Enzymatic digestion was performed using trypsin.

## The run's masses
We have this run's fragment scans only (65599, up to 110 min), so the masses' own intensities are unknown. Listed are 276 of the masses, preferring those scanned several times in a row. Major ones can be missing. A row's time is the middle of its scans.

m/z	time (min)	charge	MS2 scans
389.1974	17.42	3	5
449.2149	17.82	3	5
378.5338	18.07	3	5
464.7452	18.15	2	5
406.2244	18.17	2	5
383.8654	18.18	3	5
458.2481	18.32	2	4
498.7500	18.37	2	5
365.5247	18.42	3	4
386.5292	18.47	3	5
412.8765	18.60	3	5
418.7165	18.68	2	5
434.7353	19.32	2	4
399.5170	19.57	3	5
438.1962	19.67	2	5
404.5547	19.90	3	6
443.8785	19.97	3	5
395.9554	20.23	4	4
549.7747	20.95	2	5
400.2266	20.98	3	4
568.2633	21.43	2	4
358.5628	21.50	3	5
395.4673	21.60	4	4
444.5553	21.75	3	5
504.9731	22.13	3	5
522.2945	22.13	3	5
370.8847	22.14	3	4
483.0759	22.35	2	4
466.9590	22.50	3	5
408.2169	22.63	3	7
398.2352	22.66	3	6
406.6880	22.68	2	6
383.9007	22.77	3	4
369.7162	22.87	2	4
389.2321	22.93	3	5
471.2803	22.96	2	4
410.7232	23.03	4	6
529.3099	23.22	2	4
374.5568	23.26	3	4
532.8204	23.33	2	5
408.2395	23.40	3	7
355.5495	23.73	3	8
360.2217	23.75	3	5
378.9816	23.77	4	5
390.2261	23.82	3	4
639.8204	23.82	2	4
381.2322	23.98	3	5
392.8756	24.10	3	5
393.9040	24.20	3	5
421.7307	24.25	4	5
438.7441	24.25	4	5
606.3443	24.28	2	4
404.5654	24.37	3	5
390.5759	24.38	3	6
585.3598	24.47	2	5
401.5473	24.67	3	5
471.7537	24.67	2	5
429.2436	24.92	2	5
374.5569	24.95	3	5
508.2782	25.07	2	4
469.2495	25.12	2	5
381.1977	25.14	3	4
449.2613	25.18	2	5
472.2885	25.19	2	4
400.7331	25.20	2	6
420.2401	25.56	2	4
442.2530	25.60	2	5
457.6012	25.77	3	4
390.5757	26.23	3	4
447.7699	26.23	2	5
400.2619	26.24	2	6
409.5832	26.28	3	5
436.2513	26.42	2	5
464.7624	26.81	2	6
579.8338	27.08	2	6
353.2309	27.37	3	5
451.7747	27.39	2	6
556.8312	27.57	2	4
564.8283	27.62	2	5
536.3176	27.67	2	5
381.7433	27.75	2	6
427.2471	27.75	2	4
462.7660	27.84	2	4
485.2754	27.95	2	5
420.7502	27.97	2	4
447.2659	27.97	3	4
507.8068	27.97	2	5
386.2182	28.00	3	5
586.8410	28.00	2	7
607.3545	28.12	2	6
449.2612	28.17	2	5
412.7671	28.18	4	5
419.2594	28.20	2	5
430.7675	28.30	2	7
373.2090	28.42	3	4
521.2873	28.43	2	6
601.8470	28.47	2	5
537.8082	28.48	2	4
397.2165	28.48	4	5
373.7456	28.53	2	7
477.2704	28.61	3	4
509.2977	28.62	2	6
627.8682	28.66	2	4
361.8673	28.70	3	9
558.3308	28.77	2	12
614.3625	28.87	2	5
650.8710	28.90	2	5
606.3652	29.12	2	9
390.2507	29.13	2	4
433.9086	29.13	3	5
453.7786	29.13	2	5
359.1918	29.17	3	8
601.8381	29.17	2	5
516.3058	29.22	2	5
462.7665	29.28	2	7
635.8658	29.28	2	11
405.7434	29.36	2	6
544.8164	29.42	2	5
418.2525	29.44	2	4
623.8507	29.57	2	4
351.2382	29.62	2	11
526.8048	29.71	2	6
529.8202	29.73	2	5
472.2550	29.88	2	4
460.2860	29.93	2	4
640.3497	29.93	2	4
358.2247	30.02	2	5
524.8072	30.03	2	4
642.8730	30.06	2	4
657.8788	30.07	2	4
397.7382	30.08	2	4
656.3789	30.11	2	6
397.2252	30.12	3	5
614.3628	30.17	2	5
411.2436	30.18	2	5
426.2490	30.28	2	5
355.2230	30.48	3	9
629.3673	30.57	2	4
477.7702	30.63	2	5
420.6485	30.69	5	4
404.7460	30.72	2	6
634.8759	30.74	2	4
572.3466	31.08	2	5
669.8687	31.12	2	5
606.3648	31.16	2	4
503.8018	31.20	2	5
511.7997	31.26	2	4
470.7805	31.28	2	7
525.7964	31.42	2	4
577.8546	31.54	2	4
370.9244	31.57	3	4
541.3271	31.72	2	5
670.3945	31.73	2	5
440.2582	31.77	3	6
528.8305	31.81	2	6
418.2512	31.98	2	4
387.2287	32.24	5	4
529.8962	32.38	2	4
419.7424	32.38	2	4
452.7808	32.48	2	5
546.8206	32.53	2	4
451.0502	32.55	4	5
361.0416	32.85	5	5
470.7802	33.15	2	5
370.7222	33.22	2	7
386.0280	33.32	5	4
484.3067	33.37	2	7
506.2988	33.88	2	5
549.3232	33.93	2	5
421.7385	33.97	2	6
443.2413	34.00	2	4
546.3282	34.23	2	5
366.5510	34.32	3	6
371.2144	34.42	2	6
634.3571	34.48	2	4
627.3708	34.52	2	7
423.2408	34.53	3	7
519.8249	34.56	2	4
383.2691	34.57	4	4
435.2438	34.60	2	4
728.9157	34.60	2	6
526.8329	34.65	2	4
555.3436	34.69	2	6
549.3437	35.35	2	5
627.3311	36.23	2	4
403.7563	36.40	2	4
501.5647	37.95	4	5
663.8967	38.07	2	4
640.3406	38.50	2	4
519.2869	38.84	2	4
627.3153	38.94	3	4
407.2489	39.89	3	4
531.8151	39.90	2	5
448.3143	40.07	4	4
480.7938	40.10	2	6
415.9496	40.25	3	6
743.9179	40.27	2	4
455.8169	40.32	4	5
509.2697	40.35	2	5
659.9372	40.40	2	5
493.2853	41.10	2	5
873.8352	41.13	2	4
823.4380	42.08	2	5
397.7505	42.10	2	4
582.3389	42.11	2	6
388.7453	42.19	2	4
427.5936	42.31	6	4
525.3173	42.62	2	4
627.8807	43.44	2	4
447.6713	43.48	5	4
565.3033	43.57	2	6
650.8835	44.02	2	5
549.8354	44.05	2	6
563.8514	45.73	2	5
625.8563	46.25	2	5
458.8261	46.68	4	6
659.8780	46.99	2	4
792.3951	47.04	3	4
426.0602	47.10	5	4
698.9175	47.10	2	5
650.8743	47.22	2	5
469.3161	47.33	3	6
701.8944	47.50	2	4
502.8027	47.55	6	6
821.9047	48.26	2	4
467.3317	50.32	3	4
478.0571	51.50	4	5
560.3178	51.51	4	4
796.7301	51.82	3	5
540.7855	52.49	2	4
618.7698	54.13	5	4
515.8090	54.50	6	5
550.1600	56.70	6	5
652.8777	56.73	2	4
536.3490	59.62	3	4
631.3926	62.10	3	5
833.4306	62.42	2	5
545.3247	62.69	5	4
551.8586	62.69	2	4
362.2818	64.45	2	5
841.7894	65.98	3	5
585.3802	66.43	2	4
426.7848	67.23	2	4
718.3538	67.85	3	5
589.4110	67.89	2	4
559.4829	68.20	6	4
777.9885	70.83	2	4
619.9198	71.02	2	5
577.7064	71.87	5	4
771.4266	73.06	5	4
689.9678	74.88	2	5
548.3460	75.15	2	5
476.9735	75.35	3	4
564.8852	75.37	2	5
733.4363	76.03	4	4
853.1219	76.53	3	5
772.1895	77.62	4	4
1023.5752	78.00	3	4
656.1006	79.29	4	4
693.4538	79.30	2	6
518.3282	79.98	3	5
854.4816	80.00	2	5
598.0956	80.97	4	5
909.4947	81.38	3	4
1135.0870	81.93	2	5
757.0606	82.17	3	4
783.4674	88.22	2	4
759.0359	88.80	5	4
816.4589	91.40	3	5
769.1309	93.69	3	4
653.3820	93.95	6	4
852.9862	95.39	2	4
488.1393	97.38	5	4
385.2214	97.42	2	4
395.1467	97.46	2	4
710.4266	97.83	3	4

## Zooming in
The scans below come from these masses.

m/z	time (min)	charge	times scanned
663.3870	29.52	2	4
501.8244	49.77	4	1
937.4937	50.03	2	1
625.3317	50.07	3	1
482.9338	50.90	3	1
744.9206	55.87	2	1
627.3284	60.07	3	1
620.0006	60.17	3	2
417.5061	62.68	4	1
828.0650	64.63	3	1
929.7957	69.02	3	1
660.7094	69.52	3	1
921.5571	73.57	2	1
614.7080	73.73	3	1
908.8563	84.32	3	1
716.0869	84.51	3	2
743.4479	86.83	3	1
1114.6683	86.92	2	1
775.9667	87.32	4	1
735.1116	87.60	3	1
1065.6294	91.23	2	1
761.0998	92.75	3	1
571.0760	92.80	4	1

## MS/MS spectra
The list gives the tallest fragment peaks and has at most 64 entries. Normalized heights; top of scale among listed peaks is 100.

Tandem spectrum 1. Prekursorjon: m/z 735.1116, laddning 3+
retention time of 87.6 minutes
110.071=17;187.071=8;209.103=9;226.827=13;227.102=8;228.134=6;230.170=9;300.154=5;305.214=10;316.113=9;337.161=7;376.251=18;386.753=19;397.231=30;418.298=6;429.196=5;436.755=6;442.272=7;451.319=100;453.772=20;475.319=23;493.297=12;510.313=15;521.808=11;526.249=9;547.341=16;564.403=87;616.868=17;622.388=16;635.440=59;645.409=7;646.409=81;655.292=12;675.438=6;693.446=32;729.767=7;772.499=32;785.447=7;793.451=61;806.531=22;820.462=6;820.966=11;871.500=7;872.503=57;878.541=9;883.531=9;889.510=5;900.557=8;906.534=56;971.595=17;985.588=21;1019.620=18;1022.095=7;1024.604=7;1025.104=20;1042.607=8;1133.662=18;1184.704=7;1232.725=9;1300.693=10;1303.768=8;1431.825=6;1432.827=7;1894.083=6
What it could be: {"(tmtpro)-AVFNGLINVAQHAIK(tmtpro)": "99%"}
Explained peaks:
immonium H 110.071
internal HA 209.103
internal IN 228.134
whole tag 305.214
internal AQH 337.161
b(1) 376.251
y(4)(2+) 386.753
y(5)-NH3(2+) 442.272
y(1) 451.319
b(2) 475.319
y(2) 564.403
b(3) 622.388
y(3) 635.440
y(4) 772.499
b(5) 793.451
b(13)(2+) 820.462
b(13)(2+) isotope 820.966
a(6) 878.541
y(5)-NH3 883.531
b(6)-NH3 889.510
y(5) 900.557
b(6) 906.534
y(6) 971.595
b(7) 1019.620
b(8) 1133.662
y(8) 1184.704
b(9) 1232.725
b(10) 1303.768
b(11) 1431.825
b(11) isotope 1432.827
Probable co-eluting peptide: (tmtpro)-IEVPEIGEEVIEIK(tmtpro) [z=3] - b(2) 547.341, b(3) 646.409, y(3) 693.446, y(4) 806.531, b(5) 872.503, b(6) 985.588, b(7) 1042.607, b(9) 1300.693

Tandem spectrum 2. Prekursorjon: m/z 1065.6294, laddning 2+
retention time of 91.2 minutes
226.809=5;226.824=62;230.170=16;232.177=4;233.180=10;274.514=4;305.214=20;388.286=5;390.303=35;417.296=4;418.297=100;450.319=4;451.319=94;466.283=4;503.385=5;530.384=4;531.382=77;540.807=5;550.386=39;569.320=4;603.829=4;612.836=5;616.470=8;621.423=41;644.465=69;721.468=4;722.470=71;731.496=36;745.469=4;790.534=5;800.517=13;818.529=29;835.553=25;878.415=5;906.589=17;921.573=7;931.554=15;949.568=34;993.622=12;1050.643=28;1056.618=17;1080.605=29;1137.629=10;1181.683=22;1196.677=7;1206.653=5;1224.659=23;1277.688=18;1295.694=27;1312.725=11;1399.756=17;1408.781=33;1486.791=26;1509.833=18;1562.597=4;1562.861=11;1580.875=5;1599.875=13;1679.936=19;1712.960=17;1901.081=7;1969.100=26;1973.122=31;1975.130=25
What it could be: {"(tmtpro)-ILLSSMMGSAITAVK(tmtpro)": "99%"}
Explained peaks:
whole tag 305.214
a(1) 390.303
b(1) 418.297
y(1) 451.319
a(2) 503.385
b(2) 531.382
y(2) 550.386
a(3) 616.470
y(3) 621.423
b(3) 644.465
y(4) 722.470
b(4) 731.496
a(5) 790.534
b(5)-H2O 800.517
b(5) 818.529
y(5) 835.553
y(6) 906.589
a(6) 921.573
b(6)-H2O 931.554
b(6) 949.568
y(7) 993.622
y(8) 1050.643
p-H2O(2+) 1056.618
b(7) 1080.605
b(8) 1137.629
y(9) 1181.683
b(9)-H2O 1206.653
b(9) 1224.659
b(10)-H2O 1277.688
b(10) 1295.694
y(10) 1312.725
y(11) 1399.756
b(11) 1408.781
y(12) 1486.791
b(12) 1509.833
b(13)-H2O 1562.861
b(13) 1580.875
y(13) 1599.875
b(14) 1679.936
y(14) 1712.960

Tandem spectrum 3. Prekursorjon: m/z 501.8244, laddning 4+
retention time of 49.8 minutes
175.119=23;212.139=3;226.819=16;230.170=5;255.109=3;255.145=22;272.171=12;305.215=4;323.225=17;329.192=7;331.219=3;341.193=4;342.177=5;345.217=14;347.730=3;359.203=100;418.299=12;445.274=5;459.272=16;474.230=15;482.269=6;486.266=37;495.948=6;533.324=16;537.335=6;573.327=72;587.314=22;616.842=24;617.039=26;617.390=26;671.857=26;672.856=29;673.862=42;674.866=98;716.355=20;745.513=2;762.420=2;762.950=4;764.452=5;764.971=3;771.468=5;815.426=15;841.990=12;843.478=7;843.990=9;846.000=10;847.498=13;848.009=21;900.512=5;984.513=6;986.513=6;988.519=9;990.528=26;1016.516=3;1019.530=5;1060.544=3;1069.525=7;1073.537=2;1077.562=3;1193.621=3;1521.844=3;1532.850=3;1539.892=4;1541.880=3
What it could be: unassigned
Some peaks fit a peptide that may have been co-isolated: (tmtpro)-IDRVEIDSPR [z=3] - y(1) 175.119, y(2) 272.171, y(3) 359.203, y(4) 474.230, b(2) 533.324, y(5) 587.314, y(6) 716.355, y(7) 815.426

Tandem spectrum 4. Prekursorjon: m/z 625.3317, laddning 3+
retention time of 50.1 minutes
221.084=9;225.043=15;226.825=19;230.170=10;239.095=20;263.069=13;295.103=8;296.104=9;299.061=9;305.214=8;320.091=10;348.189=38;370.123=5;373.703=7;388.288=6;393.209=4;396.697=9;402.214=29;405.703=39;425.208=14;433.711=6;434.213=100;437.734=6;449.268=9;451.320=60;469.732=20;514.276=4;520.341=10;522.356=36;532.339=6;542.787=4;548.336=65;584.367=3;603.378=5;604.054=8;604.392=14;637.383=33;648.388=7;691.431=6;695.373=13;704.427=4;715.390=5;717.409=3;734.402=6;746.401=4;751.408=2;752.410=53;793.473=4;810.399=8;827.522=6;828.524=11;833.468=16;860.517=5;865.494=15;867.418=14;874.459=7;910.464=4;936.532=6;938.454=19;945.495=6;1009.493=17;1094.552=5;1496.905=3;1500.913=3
What it could be: {"(tmtpro)-SGVM(ox)DGAALDDAK(tmtpro)": "99%"}
Explained peaks:
whole tag 305.214
internal M(ox)DG 320.091
b(2) 449.268
y(1) 451.320
a(3) 520.341
y(2) 522.356
b(3) 548.336
y(3) 637.383
b(4) 695.373
y(4)-H2O 734.402
b(5)-CH4SO 746.401
y(4) 752.410
b(5) 810.399
y(5) 865.494
b(6) 867.418
b(7)-CH4SO 874.459
a(7) 910.464
y(6) 936.532
b(7) 938.454
b(8)-CH4SO 945.495
b(8) 1009.493

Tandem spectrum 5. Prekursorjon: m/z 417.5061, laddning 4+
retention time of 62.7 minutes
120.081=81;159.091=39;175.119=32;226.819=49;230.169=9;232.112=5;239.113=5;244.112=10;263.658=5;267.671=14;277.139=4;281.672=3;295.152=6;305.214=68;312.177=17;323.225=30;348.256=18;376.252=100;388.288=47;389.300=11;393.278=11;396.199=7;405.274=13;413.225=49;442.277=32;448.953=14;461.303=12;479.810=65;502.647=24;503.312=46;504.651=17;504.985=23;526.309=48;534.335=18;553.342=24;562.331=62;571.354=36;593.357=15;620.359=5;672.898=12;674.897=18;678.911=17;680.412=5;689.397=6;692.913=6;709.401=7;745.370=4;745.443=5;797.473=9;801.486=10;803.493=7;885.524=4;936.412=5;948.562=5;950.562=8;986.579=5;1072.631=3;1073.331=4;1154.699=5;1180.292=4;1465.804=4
What it could be: {"(tmtpro)-AWFK(tmtpro)LTHR": "99%"}
Explained peaks:
immonium F 120.081
immonium W 159.091
y(1) 175.119
internal TH 239.113
y(4)(2+) 263.658
y(2)-NH3 295.152
whole tag 305.214
y(2) 312.177
a(1) 348.256
b(1) 376.252
y(3)-NH3 396.199
y(3) 413.225
y(5)(2+) 479.810
y(4) 526.309
a(2) 534.335
y(6)(2+) 553.342
b(2) 562.331
b(4)(2+) 571.354
b(3) 709.401

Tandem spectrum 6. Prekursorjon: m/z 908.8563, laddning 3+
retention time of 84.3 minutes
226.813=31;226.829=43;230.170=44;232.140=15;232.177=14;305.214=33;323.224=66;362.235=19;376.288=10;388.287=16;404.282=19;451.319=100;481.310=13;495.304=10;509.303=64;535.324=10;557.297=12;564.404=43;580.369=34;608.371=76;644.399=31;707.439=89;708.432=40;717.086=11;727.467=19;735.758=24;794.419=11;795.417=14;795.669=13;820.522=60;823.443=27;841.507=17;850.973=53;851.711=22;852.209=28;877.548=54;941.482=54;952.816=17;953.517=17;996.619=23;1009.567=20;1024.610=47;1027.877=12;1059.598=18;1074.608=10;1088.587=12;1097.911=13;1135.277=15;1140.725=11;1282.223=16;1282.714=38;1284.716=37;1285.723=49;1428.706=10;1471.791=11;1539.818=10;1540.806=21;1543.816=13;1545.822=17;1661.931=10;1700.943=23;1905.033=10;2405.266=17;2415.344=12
What it could be: {"(tmtpro)-GFVVLGFPSNDFK(tmtpro)QEK(tmtpro)": "99%"}
Explained peaks:
whole tag 305.214
b(1) 362.235
y(1) 451.319
a(2) 481.310
b(2) 509.303
y(2) 580.369
b(3) 608.371
y(5)(2+) 644.399
b(4) 707.439
internal FK(tmtpro)Q 708.432
b(5) 820.522
y(9)(2+) 850.973
b(6) 877.548
a(7) 996.619
y(12)(2+) 1009.567
b(7) 1024.610
y(4) 1140.725
y(9) 1700.943
y(11) 1905.033

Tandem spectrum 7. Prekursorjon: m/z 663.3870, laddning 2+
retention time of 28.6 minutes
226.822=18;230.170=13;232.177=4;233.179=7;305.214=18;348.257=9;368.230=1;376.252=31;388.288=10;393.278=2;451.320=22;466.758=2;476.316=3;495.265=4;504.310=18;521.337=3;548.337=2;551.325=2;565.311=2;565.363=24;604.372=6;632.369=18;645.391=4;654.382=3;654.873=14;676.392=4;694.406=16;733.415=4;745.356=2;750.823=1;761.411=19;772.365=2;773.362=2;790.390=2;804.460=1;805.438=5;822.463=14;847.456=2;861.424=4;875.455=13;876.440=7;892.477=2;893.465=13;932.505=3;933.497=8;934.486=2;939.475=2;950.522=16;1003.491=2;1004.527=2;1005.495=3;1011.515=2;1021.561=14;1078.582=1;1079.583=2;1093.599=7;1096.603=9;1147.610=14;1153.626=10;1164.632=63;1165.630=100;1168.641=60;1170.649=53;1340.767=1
What it could be: {"(tmtpro)-AQQEGGK(tmtpro)": "99%"}
Explained peaks:
whole tag 305.214
a(1) 348.257
b(1) 376.252
y(1) 451.320
y(6)-H2O(2+) 466.758
a(2) 476.316
b(2) 504.310
y(3)-NH3 548.337
y(3) 565.363
a(3) 604.372
b(3) 632.369
p-H2O(2+) 654.382
p-NH3(2+) 654.873
y(4)-H2O 676.392
y(4) 694.406
a(4) 733.415
b(4) 761.411
y(5)-H2O 804.460
y(5)-NH3 805.438
y(5) 822.463
a(6) 847.456
b(6) 875.455
y(6)-H2O 932.505
y(6)-NH3 933.497
y(6) 950.522

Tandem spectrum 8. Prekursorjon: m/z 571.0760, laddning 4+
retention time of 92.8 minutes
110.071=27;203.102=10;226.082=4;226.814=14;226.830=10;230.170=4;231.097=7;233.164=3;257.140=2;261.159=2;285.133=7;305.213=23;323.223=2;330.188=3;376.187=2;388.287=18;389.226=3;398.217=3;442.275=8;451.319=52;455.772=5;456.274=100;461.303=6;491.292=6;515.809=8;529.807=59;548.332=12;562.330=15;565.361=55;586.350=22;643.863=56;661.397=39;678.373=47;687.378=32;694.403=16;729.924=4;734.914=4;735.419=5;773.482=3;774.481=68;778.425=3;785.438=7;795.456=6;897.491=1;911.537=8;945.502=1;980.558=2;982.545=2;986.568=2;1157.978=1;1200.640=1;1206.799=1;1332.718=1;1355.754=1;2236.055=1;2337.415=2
What it could be: {"(tmtpro)-WAVIHFIDSITENK(tmtpro)": "99%"}
Explained peaks:
immonium H 110.071
internal TE-CO 203.102
internal TE 231.097
internal FI-CO 233.164
internal HF-CO 257.140
internal FI 261.159
internal HF 285.133
whole tag 305.213
internal FID 376.187
y(4)-H2O(2+) 389.226
internal IHF 398.217
y(1) 451.319
b(5)(2+) 456.274
b(1) 491.292
b(6)(2+) 529.807
y(2)-NH3 548.332
b(2) 562.330
y(2) 565.361
b(7)(2+) 586.350
b(8)(2+) 643.863
b(3) 661.397
b(9)-H2O(2+) 678.373
b(9)(2+) 687.378
y(3) 694.403
b(10)-H2O(2+) 734.914
b(10)-H2O(2+) isotope 735.419
b(4) 774.481
y(4)-NH3 778.425
b(11)-H2O(2+) 785.438
y(4) 795.456
b(5) 911.537

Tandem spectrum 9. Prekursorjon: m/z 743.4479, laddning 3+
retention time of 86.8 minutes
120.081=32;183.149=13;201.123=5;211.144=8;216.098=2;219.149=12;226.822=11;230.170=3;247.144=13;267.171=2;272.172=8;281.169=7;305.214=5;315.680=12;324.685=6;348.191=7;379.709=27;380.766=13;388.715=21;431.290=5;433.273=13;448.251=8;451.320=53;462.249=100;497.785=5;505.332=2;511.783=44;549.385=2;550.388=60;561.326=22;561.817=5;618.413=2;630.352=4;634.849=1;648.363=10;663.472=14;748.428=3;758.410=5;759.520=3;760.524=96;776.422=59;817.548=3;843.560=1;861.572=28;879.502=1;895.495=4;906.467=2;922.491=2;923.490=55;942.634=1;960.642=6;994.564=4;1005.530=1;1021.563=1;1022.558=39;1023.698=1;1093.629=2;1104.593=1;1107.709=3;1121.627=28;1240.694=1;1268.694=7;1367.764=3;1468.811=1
What it could be: {"(tmtpro)-QQSQFVVFVTPIVK(tmtpro)": "99%"}
Explained peaks:
immonium F 120.081
internal PI-CO 183.149
internal VT 201.123
internal PI 211.144
internal QS 216.098
internal FV-CO 219.149
internal FV 247.144
whole tag 305.214
internal FVT 348.191
y(4)(2+) 380.766
y(5)(2+) 431.290
b(1) 433.273
y(1) 451.320
y(2) 550.388
b(2) 561.326
b(3)-H2O 630.352
b(3) 648.363
y(3) 663.472
a(4) 748.428
b(4)-H2O 758.410
y(4) 760.524
b(4) 776.422
y(5)-H2O 843.560
y(5) 861.572
a(5) 895.495
b(5)-NH3 906.467
b(5) 923.490
y(6)-H2O 942.634
y(6) 960.642
a(6) 994.564
b(6)-NH3 1005.530
b(6) 1022.558
a(7) 1093.629
b(7)-NH3 1104.593
y(7) 1107.709
b(7) 1121.627
a(8) 1240.694
b(8) 1268.694
b(9) 1367.764
b(10) 1468.811

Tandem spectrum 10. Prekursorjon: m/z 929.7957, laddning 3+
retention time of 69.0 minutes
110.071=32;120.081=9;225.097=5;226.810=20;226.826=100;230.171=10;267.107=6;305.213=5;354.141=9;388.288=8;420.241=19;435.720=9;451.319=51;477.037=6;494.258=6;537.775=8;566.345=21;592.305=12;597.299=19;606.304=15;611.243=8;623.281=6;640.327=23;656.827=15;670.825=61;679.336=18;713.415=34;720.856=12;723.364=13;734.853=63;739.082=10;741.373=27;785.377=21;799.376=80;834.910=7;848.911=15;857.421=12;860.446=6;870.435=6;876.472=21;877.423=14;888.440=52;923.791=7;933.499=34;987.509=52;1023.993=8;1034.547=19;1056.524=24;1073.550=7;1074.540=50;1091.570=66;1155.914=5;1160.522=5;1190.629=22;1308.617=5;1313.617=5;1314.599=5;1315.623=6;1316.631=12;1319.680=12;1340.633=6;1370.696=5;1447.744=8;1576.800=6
What it could be: {"(tmtpro)-DGYTFVSHQ(deam)QEVGTGYFDK(tmtpro)": "99%"}
Explained peaks:
immonium H 110.071
immonium F 120.081
internal SH 225.097
internal HQ(deam) 267.107
whole tag 305.213
internal SHQ(deam) 354.141
b(1) 420.241
y(1) 451.319
y(7)-NH3(2+) 537.775
y(2) 566.345
b(8)-H2O(2+) 597.299
b(8)(2+) 606.304
b(3) 640.327
b(9)(2+) 670.825
y(3) 713.415
b(4)-H2O 723.364
b(10)(2+) 734.853
b(4) 741.373
b(11)(2+) 799.376
b(12)(2+) 848.911
y(12)(2+) 857.421
a(5) 860.446
b(5)-H2O 870.435
y(4) 876.472
b(13)(2+) 877.423
b(5) 888.440
p-H2O(3+) 923.791
y(5) 933.499
b(6) 987.509
y(6) 1034.547
b(7)-H2O 1056.524
y(7)-H2O 1073.550
b(7) 1074.540
y(7) 1091.570
b(18)-NH3(2+) 1160.522
y(8) 1190.629
y(9) 1319.680
b(9) 1340.633
y(10) 1447.744

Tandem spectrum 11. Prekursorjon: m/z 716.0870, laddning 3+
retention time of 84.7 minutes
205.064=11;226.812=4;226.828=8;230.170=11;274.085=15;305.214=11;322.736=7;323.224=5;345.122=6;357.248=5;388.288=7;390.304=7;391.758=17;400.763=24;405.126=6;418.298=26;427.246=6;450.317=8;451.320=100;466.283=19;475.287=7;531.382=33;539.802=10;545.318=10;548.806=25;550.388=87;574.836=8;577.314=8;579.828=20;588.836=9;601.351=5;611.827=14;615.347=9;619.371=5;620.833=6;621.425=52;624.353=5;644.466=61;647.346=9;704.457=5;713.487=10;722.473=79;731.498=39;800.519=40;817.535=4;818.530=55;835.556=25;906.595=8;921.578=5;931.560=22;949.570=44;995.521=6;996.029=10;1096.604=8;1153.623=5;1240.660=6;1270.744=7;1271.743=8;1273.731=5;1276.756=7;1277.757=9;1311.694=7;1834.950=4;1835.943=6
Against scan 2, this peptide measures about 15.99 Da heavier. Shared peaks include that scan's b(5), b(6), y(1), y(2), y(3), y(4), y(5) and y(6). Shifted by that mass: scan 2's b(7) to 1096.604, b(8) to 1153.623, b(9) to 1240.660, b(10) to 1311.694.
What it could be: {"(tmtpro)-ILLSSMM(ox)GSAITAVK(tmtpro)": "99%"}
Explained peaks:
internal M(ox)G 205.064
whole tag 305.214
a(1) 390.304
b(1) 418.298
y(1) 451.320
b(2) 531.382
y(2) 550.388
y(3) 621.425
b(3) 644.466
y(4)-H2O 704.457
b(4)-H2O 713.487
y(4) 722.473
b(4) 731.498
b(5)-H2O 800.519
b(5) 818.530
y(5) 835.556
y(6) 906.595
a(6) 921.578
b(6)-H2O 931.560
b(6) 949.570
b(7) 1096.604
b(8) 1153.623
b(9) 1240.660
b(10) 1311.694

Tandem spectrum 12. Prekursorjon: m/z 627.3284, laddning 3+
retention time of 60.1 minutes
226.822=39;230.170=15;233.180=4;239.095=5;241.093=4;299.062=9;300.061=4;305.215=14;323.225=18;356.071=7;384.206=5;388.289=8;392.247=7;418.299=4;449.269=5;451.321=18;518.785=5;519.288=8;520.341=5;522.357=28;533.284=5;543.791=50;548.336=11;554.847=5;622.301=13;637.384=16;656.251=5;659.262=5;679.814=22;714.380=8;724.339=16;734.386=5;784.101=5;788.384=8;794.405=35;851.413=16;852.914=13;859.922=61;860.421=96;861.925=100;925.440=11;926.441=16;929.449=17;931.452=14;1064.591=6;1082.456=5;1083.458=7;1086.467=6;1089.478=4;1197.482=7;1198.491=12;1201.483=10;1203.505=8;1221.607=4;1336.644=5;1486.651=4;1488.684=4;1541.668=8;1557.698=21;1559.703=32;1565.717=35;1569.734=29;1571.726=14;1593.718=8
Relative to scan 4, this peptide measures about 5.99 Da heavier. The peaks in common include scan 4's b(2), b(3), y(1), y(2) and y(3).
What it could be: {"(tmtpro)-SGVMDGAALDDAK(tmtpro) with a sodium ion in place of a proton (+21.982 Da); the site is not settled": "90%"}
Explained peaks:
whole tag 305.215
b(1) 392.247
b(2) 449.269
y(1) 451.321
a(3) 520.341
y(2) 522.357
y(8)(2+) 543.791
b(3) 548.336
y(3) 637.384
b(5) 794.405

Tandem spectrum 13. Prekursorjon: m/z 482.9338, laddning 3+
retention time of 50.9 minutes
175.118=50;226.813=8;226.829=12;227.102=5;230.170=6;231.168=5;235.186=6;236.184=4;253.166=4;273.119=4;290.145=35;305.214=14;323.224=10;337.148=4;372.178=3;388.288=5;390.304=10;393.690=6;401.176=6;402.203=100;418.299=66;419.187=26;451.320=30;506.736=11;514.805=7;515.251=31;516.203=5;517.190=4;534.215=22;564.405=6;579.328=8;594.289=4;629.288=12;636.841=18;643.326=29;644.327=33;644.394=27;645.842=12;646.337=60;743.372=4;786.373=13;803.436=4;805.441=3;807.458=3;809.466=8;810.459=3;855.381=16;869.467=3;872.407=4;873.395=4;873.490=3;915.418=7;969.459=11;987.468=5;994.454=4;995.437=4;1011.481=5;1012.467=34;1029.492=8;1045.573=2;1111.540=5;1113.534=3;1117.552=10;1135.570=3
What it could be: {"(tmtpro)-LPELRDEDR": "99%"}
Explained peaks:
y(1) 175.118
internal PE 227.102
y(2)-NH3 273.119
y(2) 290.145
whole tag 305.214
y(5)-NH3(2+) 337.148
a(1) 390.304
y(6)-NH3(2+) 393.690
y(3)-H2O 401.176
y(6)(2+) 402.203
b(1) 418.299
y(3) 419.187
y(8)-NH3(2+) 506.736
b(6)(2+) 514.805
y(8)(2+) 515.251
y(4)-H2O 516.203
y(4)-NH3 517.190
y(4) 534.215
b(7)(2+) 579.328
b(8)(2+) 636.841
b(3) 644.394
y(6)-NH3 786.373
y(7)-NH3 915.418
y(8)-H2O 1011.481
y(8)-NH3 1012.467
y(8) 1029.492

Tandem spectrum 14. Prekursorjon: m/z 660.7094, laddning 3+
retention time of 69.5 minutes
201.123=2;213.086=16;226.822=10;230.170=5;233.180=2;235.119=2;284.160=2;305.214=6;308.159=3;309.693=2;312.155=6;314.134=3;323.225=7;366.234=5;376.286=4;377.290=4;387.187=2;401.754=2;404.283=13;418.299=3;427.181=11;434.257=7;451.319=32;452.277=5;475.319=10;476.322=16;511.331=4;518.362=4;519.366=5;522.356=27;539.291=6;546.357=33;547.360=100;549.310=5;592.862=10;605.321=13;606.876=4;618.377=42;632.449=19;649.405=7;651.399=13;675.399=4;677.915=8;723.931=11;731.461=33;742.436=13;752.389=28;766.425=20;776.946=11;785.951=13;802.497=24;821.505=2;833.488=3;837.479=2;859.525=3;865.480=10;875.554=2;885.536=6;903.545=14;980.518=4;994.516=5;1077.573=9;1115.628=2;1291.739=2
What it could be: {"(tmtpro)-ELALATPDVDEAK(tmtpro)": "99%"}
Explained peaks:
whole tag 305.214
internal PDV 312.155
internal TPD 314.134
internal PDVD 427.181
b(1) 434.257
y(1) 451.319
y(2) 522.356
y(7)(2+) 539.291
b(3) 618.377
y(3) 651.399
b(4) 731.461
y(4) 766.425
b(5) 802.497
a(6) 875.554
b(6)-H2O 885.536
b(6) 903.545
y(6) 980.518
y(7) 1077.573
b(8) 1115.628

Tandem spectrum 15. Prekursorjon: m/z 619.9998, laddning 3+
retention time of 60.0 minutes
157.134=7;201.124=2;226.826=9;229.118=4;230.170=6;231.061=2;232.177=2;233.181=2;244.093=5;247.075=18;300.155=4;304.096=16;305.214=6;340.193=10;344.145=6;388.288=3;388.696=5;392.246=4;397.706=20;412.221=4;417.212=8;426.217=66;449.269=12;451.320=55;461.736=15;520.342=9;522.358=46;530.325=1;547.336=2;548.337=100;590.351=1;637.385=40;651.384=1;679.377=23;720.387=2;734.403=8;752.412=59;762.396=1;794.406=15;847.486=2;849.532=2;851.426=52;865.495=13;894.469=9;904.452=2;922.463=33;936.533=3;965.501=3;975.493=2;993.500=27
Against scan 4, this peptide measures about 16.00 Da lighter. The peaks in common include that scan's b(2), b(3), y(1), y(2), y(3), y(4), y(5) and y(6). Shifted by that mass: scan 4's b(4) to 679.377, b(5) to 794.406, b(6) to 851.426, b(7) to 922.463, b(8) to 993.500.
What it could be: {"(tmtpro)-SGVMDGAALDDAK(tmtpro)": "99%"}
Explained peaks:
internal LD-CO 201.124
internal LD 229.118
internal DD 231.061
internal DGA 244.093
internal MD 247.075
internal ALD 300.155
internal MDG 304.096
whole tag 305.214
internal LDD 344.145
b(1) 392.246
b(2) 449.269
y(1) 451.320
a(3) 520.342
y(2) 522.358
b(3)-H2O 530.325
b(3) 548.337
y(3) 637.385
a(4) 651.384
b(4) 679.377
y(4)-H2O 734.403
y(4) 752.412
b(5) 794.406
y(5)-H2O 847.486
b(6) 851.426
y(5) 865.495
a(7) 894.469
b(7)-H2O 904.452
b(7) 922.463
y(6) 936.533
a(8) 965.501
b(8)-H2O 975.493
b(8) 993.500

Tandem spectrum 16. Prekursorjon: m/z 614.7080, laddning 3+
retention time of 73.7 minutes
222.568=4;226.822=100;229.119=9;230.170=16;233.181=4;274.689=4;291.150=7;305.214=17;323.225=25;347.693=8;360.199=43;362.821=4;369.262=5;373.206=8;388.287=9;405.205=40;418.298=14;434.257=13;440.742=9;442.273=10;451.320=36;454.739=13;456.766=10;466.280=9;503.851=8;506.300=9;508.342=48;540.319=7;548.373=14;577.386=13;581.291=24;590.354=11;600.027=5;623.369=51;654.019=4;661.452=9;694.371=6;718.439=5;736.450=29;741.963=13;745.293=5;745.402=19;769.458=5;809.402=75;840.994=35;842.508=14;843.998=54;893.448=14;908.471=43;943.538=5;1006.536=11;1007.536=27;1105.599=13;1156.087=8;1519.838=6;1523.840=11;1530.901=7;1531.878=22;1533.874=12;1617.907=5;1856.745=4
What it could be: {"(tmtpro)-K(tmtpro)VLGFITDAGGR": "90%"}
Explained peaks:
whole tag 305.214
y(4) 360.199
b(1)(2+) 369.262
b(4)(2+) 503.851
b(5)(2+) 577.386
b(8)(2+) 741.963
y(9) 893.448
y(10) 1006.536
y(11) 1105.599
Probable co-eluting peptide: (tmtpro)-EM(ox)LDVVVIDGK(tmtpro) [z=3] - y(1) 451.320, y(2) 508.342, b(2) 581.291, y(3) 623.369, y(4) 736.450, b(4) 809.402, b(5) 908.471, b(6) 1007.536

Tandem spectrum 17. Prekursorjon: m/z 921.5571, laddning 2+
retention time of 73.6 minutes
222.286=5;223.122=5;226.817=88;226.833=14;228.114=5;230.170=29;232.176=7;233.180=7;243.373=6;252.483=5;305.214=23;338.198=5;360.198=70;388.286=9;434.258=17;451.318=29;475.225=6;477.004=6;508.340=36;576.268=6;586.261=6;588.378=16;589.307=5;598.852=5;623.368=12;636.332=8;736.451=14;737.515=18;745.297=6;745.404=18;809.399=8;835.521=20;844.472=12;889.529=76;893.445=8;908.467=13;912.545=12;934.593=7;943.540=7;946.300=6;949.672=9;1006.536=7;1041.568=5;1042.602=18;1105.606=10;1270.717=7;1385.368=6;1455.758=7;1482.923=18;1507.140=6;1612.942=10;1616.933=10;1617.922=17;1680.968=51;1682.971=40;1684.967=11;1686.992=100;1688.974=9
Same neutral mass as scan 16, at another charge and at about the same time. Shared peaks include scan 16's y(4), y(9), y(10) and y(11).
What it could be: {"(tmtpro)-K(tmtpro)VLGFITDAGGR": "99%"}
Explained peaks:
whole tag 305.214
y(4) 360.198
y(5) 475.225
y(6) 576.268
b(1) 737.515
y(9) 893.445
p-H2O(2+) 912.545
b(3) 949.672
y(10) 1006.536
y(11) 1105.606
b(8) 1482.923

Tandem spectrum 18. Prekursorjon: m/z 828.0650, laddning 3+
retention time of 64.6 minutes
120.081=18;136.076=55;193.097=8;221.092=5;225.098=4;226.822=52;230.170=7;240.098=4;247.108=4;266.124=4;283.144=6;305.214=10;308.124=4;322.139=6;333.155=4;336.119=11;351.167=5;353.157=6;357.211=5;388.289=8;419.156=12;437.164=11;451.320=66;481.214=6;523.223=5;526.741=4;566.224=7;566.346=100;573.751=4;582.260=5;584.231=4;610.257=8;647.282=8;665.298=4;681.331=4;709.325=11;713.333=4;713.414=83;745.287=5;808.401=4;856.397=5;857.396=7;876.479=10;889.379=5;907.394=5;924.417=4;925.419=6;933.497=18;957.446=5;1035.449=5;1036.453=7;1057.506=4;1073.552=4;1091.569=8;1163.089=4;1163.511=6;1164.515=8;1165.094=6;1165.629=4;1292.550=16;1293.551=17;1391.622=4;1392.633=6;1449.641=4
Against scan 10, this peptide measures about 305.19 Da lighter. The peaks in common include scan 10's y(1), y(2), y(3), y(4), y(5) and y(7). Moved by the same mass, divided by the ion's charge: that scan's b(9) to 1035.449, b(10)(2+) to 582.260.
What it could be: {"DGYTFVSHQQEVGTGYFDK(tmtpro)": "99%"}
Explained peaks:
immonium F 120.081
immonium Y 136.076
internal GY-CO 193.097
internal GY 221.092
internal SH 225.098
internal HQ 266.124
whole tag 305.214
a(3) 308.124
internal GYT 322.139
b(3) 336.119
internal SHQ 353.157
y(3)(2+) 357.211
b(4)-H2O 419.156
b(4) 437.164
y(1) 451.320
internal SHQQ 481.214
internal HQQE 523.223
b(5)-H2O 566.224
y(2) 566.346
b(10)-NH3(2+) 573.751
b(10)(2+) 582.260
b(5) 584.231
b(6)-H2O 665.298
y(3) 713.414
y(4) 876.479
b(8)-H2O 889.379
b(8) 907.394
y(5) 933.497
b(9) 1035.449
y(7)-H2O 1073.552
y(7) 1091.569
b(10) 1163.511
b(10) isotope 1164.515
b(11) 1292.550
b(11) isotope 1293.551
b(12) 1391.622
b(12) isotope 1392.633

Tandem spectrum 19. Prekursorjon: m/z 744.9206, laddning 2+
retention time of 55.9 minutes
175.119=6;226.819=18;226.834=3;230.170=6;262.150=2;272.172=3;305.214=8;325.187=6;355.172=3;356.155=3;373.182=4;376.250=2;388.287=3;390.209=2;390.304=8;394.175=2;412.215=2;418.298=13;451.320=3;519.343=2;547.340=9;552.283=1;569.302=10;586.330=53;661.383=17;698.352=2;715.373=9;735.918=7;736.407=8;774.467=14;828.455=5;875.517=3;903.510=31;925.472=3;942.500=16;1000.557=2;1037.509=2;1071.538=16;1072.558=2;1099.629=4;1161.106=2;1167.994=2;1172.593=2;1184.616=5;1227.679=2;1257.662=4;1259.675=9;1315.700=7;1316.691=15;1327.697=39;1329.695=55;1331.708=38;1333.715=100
What it could be: {"(tmtpro)-LENIEPVQSR": "99%"}
Explained peaks:
y(1) 175.119
y(2) 262.150
whole tag 305.214
internal PVQ 325.187
y(3)-NH3 373.182
y(3) 390.209
a(1) 390.304
internal PVQS 412.215
b(1) 418.298
a(2) 519.343
b(2) 547.340
y(5)-NH3 569.302
y(5) 586.330
b(3) 661.383
y(6)-NH3 698.352
y(6) 715.373
p-H2O(2+) 735.918
p-NH3(2+) 736.407
b(4) 774.467
y(7) 828.455
a(5) 875.517
b(5) 903.510
y(8)-NH3 925.472
y(8) 942.500
b(6) 1000.557
y(9) 1071.538
b(7) 1099.629
b(8) 1227.679

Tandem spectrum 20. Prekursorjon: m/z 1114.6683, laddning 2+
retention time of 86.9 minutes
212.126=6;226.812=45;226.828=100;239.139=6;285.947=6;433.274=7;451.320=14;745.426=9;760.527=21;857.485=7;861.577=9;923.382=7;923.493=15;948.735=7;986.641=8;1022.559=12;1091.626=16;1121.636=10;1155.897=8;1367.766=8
Same neutral mass as scan 9, in a different charge state and at about the same time. The peaks in common include scan 9's b(1), b(5), b(6), b(7), b(9), y(1), y(4) and y(5).
What it could be: {"(tmtpro)-QQSQFVVFVTPIVK(tmtpro)": "99%"}
Explained peaks:
b(1) 433.274
y(1) 451.320
y(4) 760.527
y(5) 861.577
b(5) 923.493
b(6) 1022.559
b(7) 1121.636
b(9) 1367.766

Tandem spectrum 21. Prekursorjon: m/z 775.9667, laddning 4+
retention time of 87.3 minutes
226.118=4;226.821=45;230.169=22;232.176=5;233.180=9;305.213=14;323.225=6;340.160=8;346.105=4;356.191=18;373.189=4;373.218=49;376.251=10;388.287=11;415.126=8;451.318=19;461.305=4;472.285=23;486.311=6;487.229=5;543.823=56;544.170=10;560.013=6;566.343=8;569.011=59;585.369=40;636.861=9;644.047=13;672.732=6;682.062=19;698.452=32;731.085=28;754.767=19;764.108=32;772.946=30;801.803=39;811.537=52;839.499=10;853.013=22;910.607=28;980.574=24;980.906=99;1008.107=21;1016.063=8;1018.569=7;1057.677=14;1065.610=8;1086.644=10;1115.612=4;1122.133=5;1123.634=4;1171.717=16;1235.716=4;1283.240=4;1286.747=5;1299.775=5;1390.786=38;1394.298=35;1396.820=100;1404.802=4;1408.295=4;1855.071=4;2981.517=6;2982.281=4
What it could be: {"(tmtpro)-AYK(tmtpro)DWK(tmtpro)PQNFVLILVPTR": "99%"}
Explained peaks:
internal PQ 226.118
whole tag 305.213
internal PQN 340.160
y(3)-NH3 356.191
y(3) 373.218
b(1) 376.251
y(4) 472.285
b(3)(2+) 486.311
internal PQNF 487.229
b(4)(2+) 543.823
b(6)(3+) 569.011
y(5) 585.369
b(5)(2+) 636.861
b(8)(3+) 644.047
b(9)(3+) 682.062
y(6) 698.452
b(10)(3+) 731.085
b(11)(3+) 764.108
b(12)(3+) 801.803
y(7) 811.537
b(13)(3+) 839.499
b(6)(2+) 853.013
y(8) 910.607
y(14)(2+) 1008.107
y(9) 1057.677
y(15)(2+) 1065.610
b(4) 1086.644
y(10) 1171.717
y(11) 1299.775
y(12) 1396.820

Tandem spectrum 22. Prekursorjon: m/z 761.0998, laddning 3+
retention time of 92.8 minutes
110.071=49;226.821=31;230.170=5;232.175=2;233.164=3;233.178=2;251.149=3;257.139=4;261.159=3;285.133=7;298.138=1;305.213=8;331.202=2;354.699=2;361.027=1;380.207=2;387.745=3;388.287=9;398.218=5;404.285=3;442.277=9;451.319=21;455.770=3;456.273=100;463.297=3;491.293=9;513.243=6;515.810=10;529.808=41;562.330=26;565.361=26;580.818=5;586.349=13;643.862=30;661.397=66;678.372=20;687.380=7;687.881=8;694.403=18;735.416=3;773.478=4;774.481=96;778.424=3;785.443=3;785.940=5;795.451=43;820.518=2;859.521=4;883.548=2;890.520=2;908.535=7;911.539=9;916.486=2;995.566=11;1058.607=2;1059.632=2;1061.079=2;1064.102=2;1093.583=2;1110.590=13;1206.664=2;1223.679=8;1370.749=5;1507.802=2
The same neutral mass as scan 8, at another charge and at about the same time. Shared peaks include scan 8's b(6)(2+), b(7)(2+), b(8)(2+), b(9)(2+), y(1), y(2), y(3) and y(4).
What it could be: {"(tmtpro)-WAVIHFIDSITENK(tmtpro)": "99%"}
Explained peaks:
immonium H 110.071
internal FI-CO 233.164
internal IH 251.149
internal HF-CO 257.139
internal FI 261.159
internal HF 285.133
whole tag 305.213
internal IHF 398.218
y(1) 451.319
b(5)(2+) 456.273
a(1) 463.297
b(1) 491.293
internal HFID 513.243
b(6)(2+) 529.808
b(2) 562.330
y(2) 565.361
b(7)(2+) 586.349
b(8)(2+) 643.862
b(3) 661.397
b(9)-H2O(2+) 678.372
b(9)(2+) 687.380
b(9)(2+) isotope 687.881
y(3) 694.403
b(4) 774.481
y(4)-NH3 778.424
b(11)-H2O(2+) 785.443
b(11)-H2O(2+) isotope 785.940
y(4) 795.451
a(5) 883.548
y(5)-H2O 890.520
y(5) 908.535
b(5) 911.539
y(6) 995.566
b(6) 1058.607
y(7) 1110.590
y(8) 1223.679
y(9) 1370.749
y(10) 1507.802

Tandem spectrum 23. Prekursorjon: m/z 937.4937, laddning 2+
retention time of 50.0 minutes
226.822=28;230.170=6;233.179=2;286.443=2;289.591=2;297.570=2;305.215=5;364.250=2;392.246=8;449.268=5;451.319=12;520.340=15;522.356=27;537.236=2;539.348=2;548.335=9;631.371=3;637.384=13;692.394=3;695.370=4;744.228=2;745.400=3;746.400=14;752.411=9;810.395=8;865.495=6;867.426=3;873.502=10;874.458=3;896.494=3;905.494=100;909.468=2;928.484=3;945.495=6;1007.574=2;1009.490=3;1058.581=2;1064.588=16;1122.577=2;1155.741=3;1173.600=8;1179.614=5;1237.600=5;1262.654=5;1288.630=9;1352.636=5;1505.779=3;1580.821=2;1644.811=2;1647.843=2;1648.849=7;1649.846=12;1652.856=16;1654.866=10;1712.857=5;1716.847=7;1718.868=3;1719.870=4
The same neutral mass as scan 4, in a different charge state and at about the same time. The peaks in common include that scan's b(5), b(6), b(8), y(1), y(2), y(3), y(4) and y(5).
What it could be: {"(tmtpro)-SGVM(ox)DGAALDDAK(tmtpro)": "99%"}
Explained peaks:
whole tag 305.215
a(1) 364.250
b(1) 392.246
b(2) 449.268
y(1) 451.319
a(3) 520.340
y(2) 522.356
b(3) 548.335
b(4)-CH4SO 631.371
y(3) 637.384
b(4) 695.370
b(5)-CH4SO 746.400
y(4) 752.411
b(5) 810.395
y(5) 865.495
b(6) 867.426
b(7)-CH4SO 874.458
p-CH4SO(2+) 905.494
p-H2O(2+) 928.484
b(8)-CH4SO 945.495
y(7) 1007.574
b(8) 1009.490
b(9)-CH4SO 1058.581
y(8) 1064.588
b(9) 1122.577
b(10)-CH4SO 1173.600
y(9) 1179.614
b(10) 1237.600
y(10)-CH4SO 1262.654
b(11)-CH4SO 1288.630
b(11) 1352.636

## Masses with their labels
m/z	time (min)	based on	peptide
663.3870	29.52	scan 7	(tmtpro)-AQQEGGK(tmtpro)
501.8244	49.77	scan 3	unassigned
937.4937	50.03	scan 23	(tmtpro)-SGVM(ox)DGAALDDAK(tmtpro)
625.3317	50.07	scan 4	(tmtpro)-SGVM(ox)DGAALDDAK(tmtpro)
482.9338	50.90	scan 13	(tmtpro)-LPELRDEDR
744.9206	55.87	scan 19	(tmtpro)-LENIEPVQSR
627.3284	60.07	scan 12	(tmtpro)-SGVMDGAALDDAK(tmtpro) plus a sodium ion in place of a proton (+21.982 Da), site not determined
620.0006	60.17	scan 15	(tmtpro)-SGVMDGAALDDAK(tmtpro)
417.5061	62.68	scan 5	(tmtpro)-AWFK(tmtpro)LTHR
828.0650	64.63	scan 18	DGYTFVSHQQEVGTGYFDK(tmtpro)
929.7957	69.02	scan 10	(tmtpro)-DGYTFVSHQ(deam)QEVGTGYFDK(tmtpro)
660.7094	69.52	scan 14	(tmtpro)-ELALATPDVDEAK(tmtpro)
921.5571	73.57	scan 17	(tmtpro)-K(tmtpro)VLGFITDAGGR
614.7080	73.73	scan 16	(tmtpro)-K(tmtpro)VLGFITDAGGR
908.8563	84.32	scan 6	(tmtpro)-GFVVLGFPSNDFK(tmtpro)QEK(tmtpro)
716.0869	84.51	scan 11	(tmtpro)-ILLSSMM(ox)GSAITAVK(tmtpro)
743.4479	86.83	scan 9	(tmtpro)-QQSQFVVFVTPIVK(tmtpro)
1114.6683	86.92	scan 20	(tmtpro)-QQSQFVVFVTPIVK(tmtpro)
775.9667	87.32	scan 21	(tmtpro)-AYK(tmtpro)DWK(tmtpro)PQNFVLILVPTR
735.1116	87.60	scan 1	(tmtpro)-AVFNGLINVAQHAIK(tmtpro)
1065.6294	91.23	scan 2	(tmtpro)-ILLSSMMGSAITAVK(tmtpro)
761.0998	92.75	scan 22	(tmtpro)-WAVIHFIDSITENK(tmtpro)
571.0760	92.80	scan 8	(tmtpro)-WAVIHFIDSITENK(tmtpro)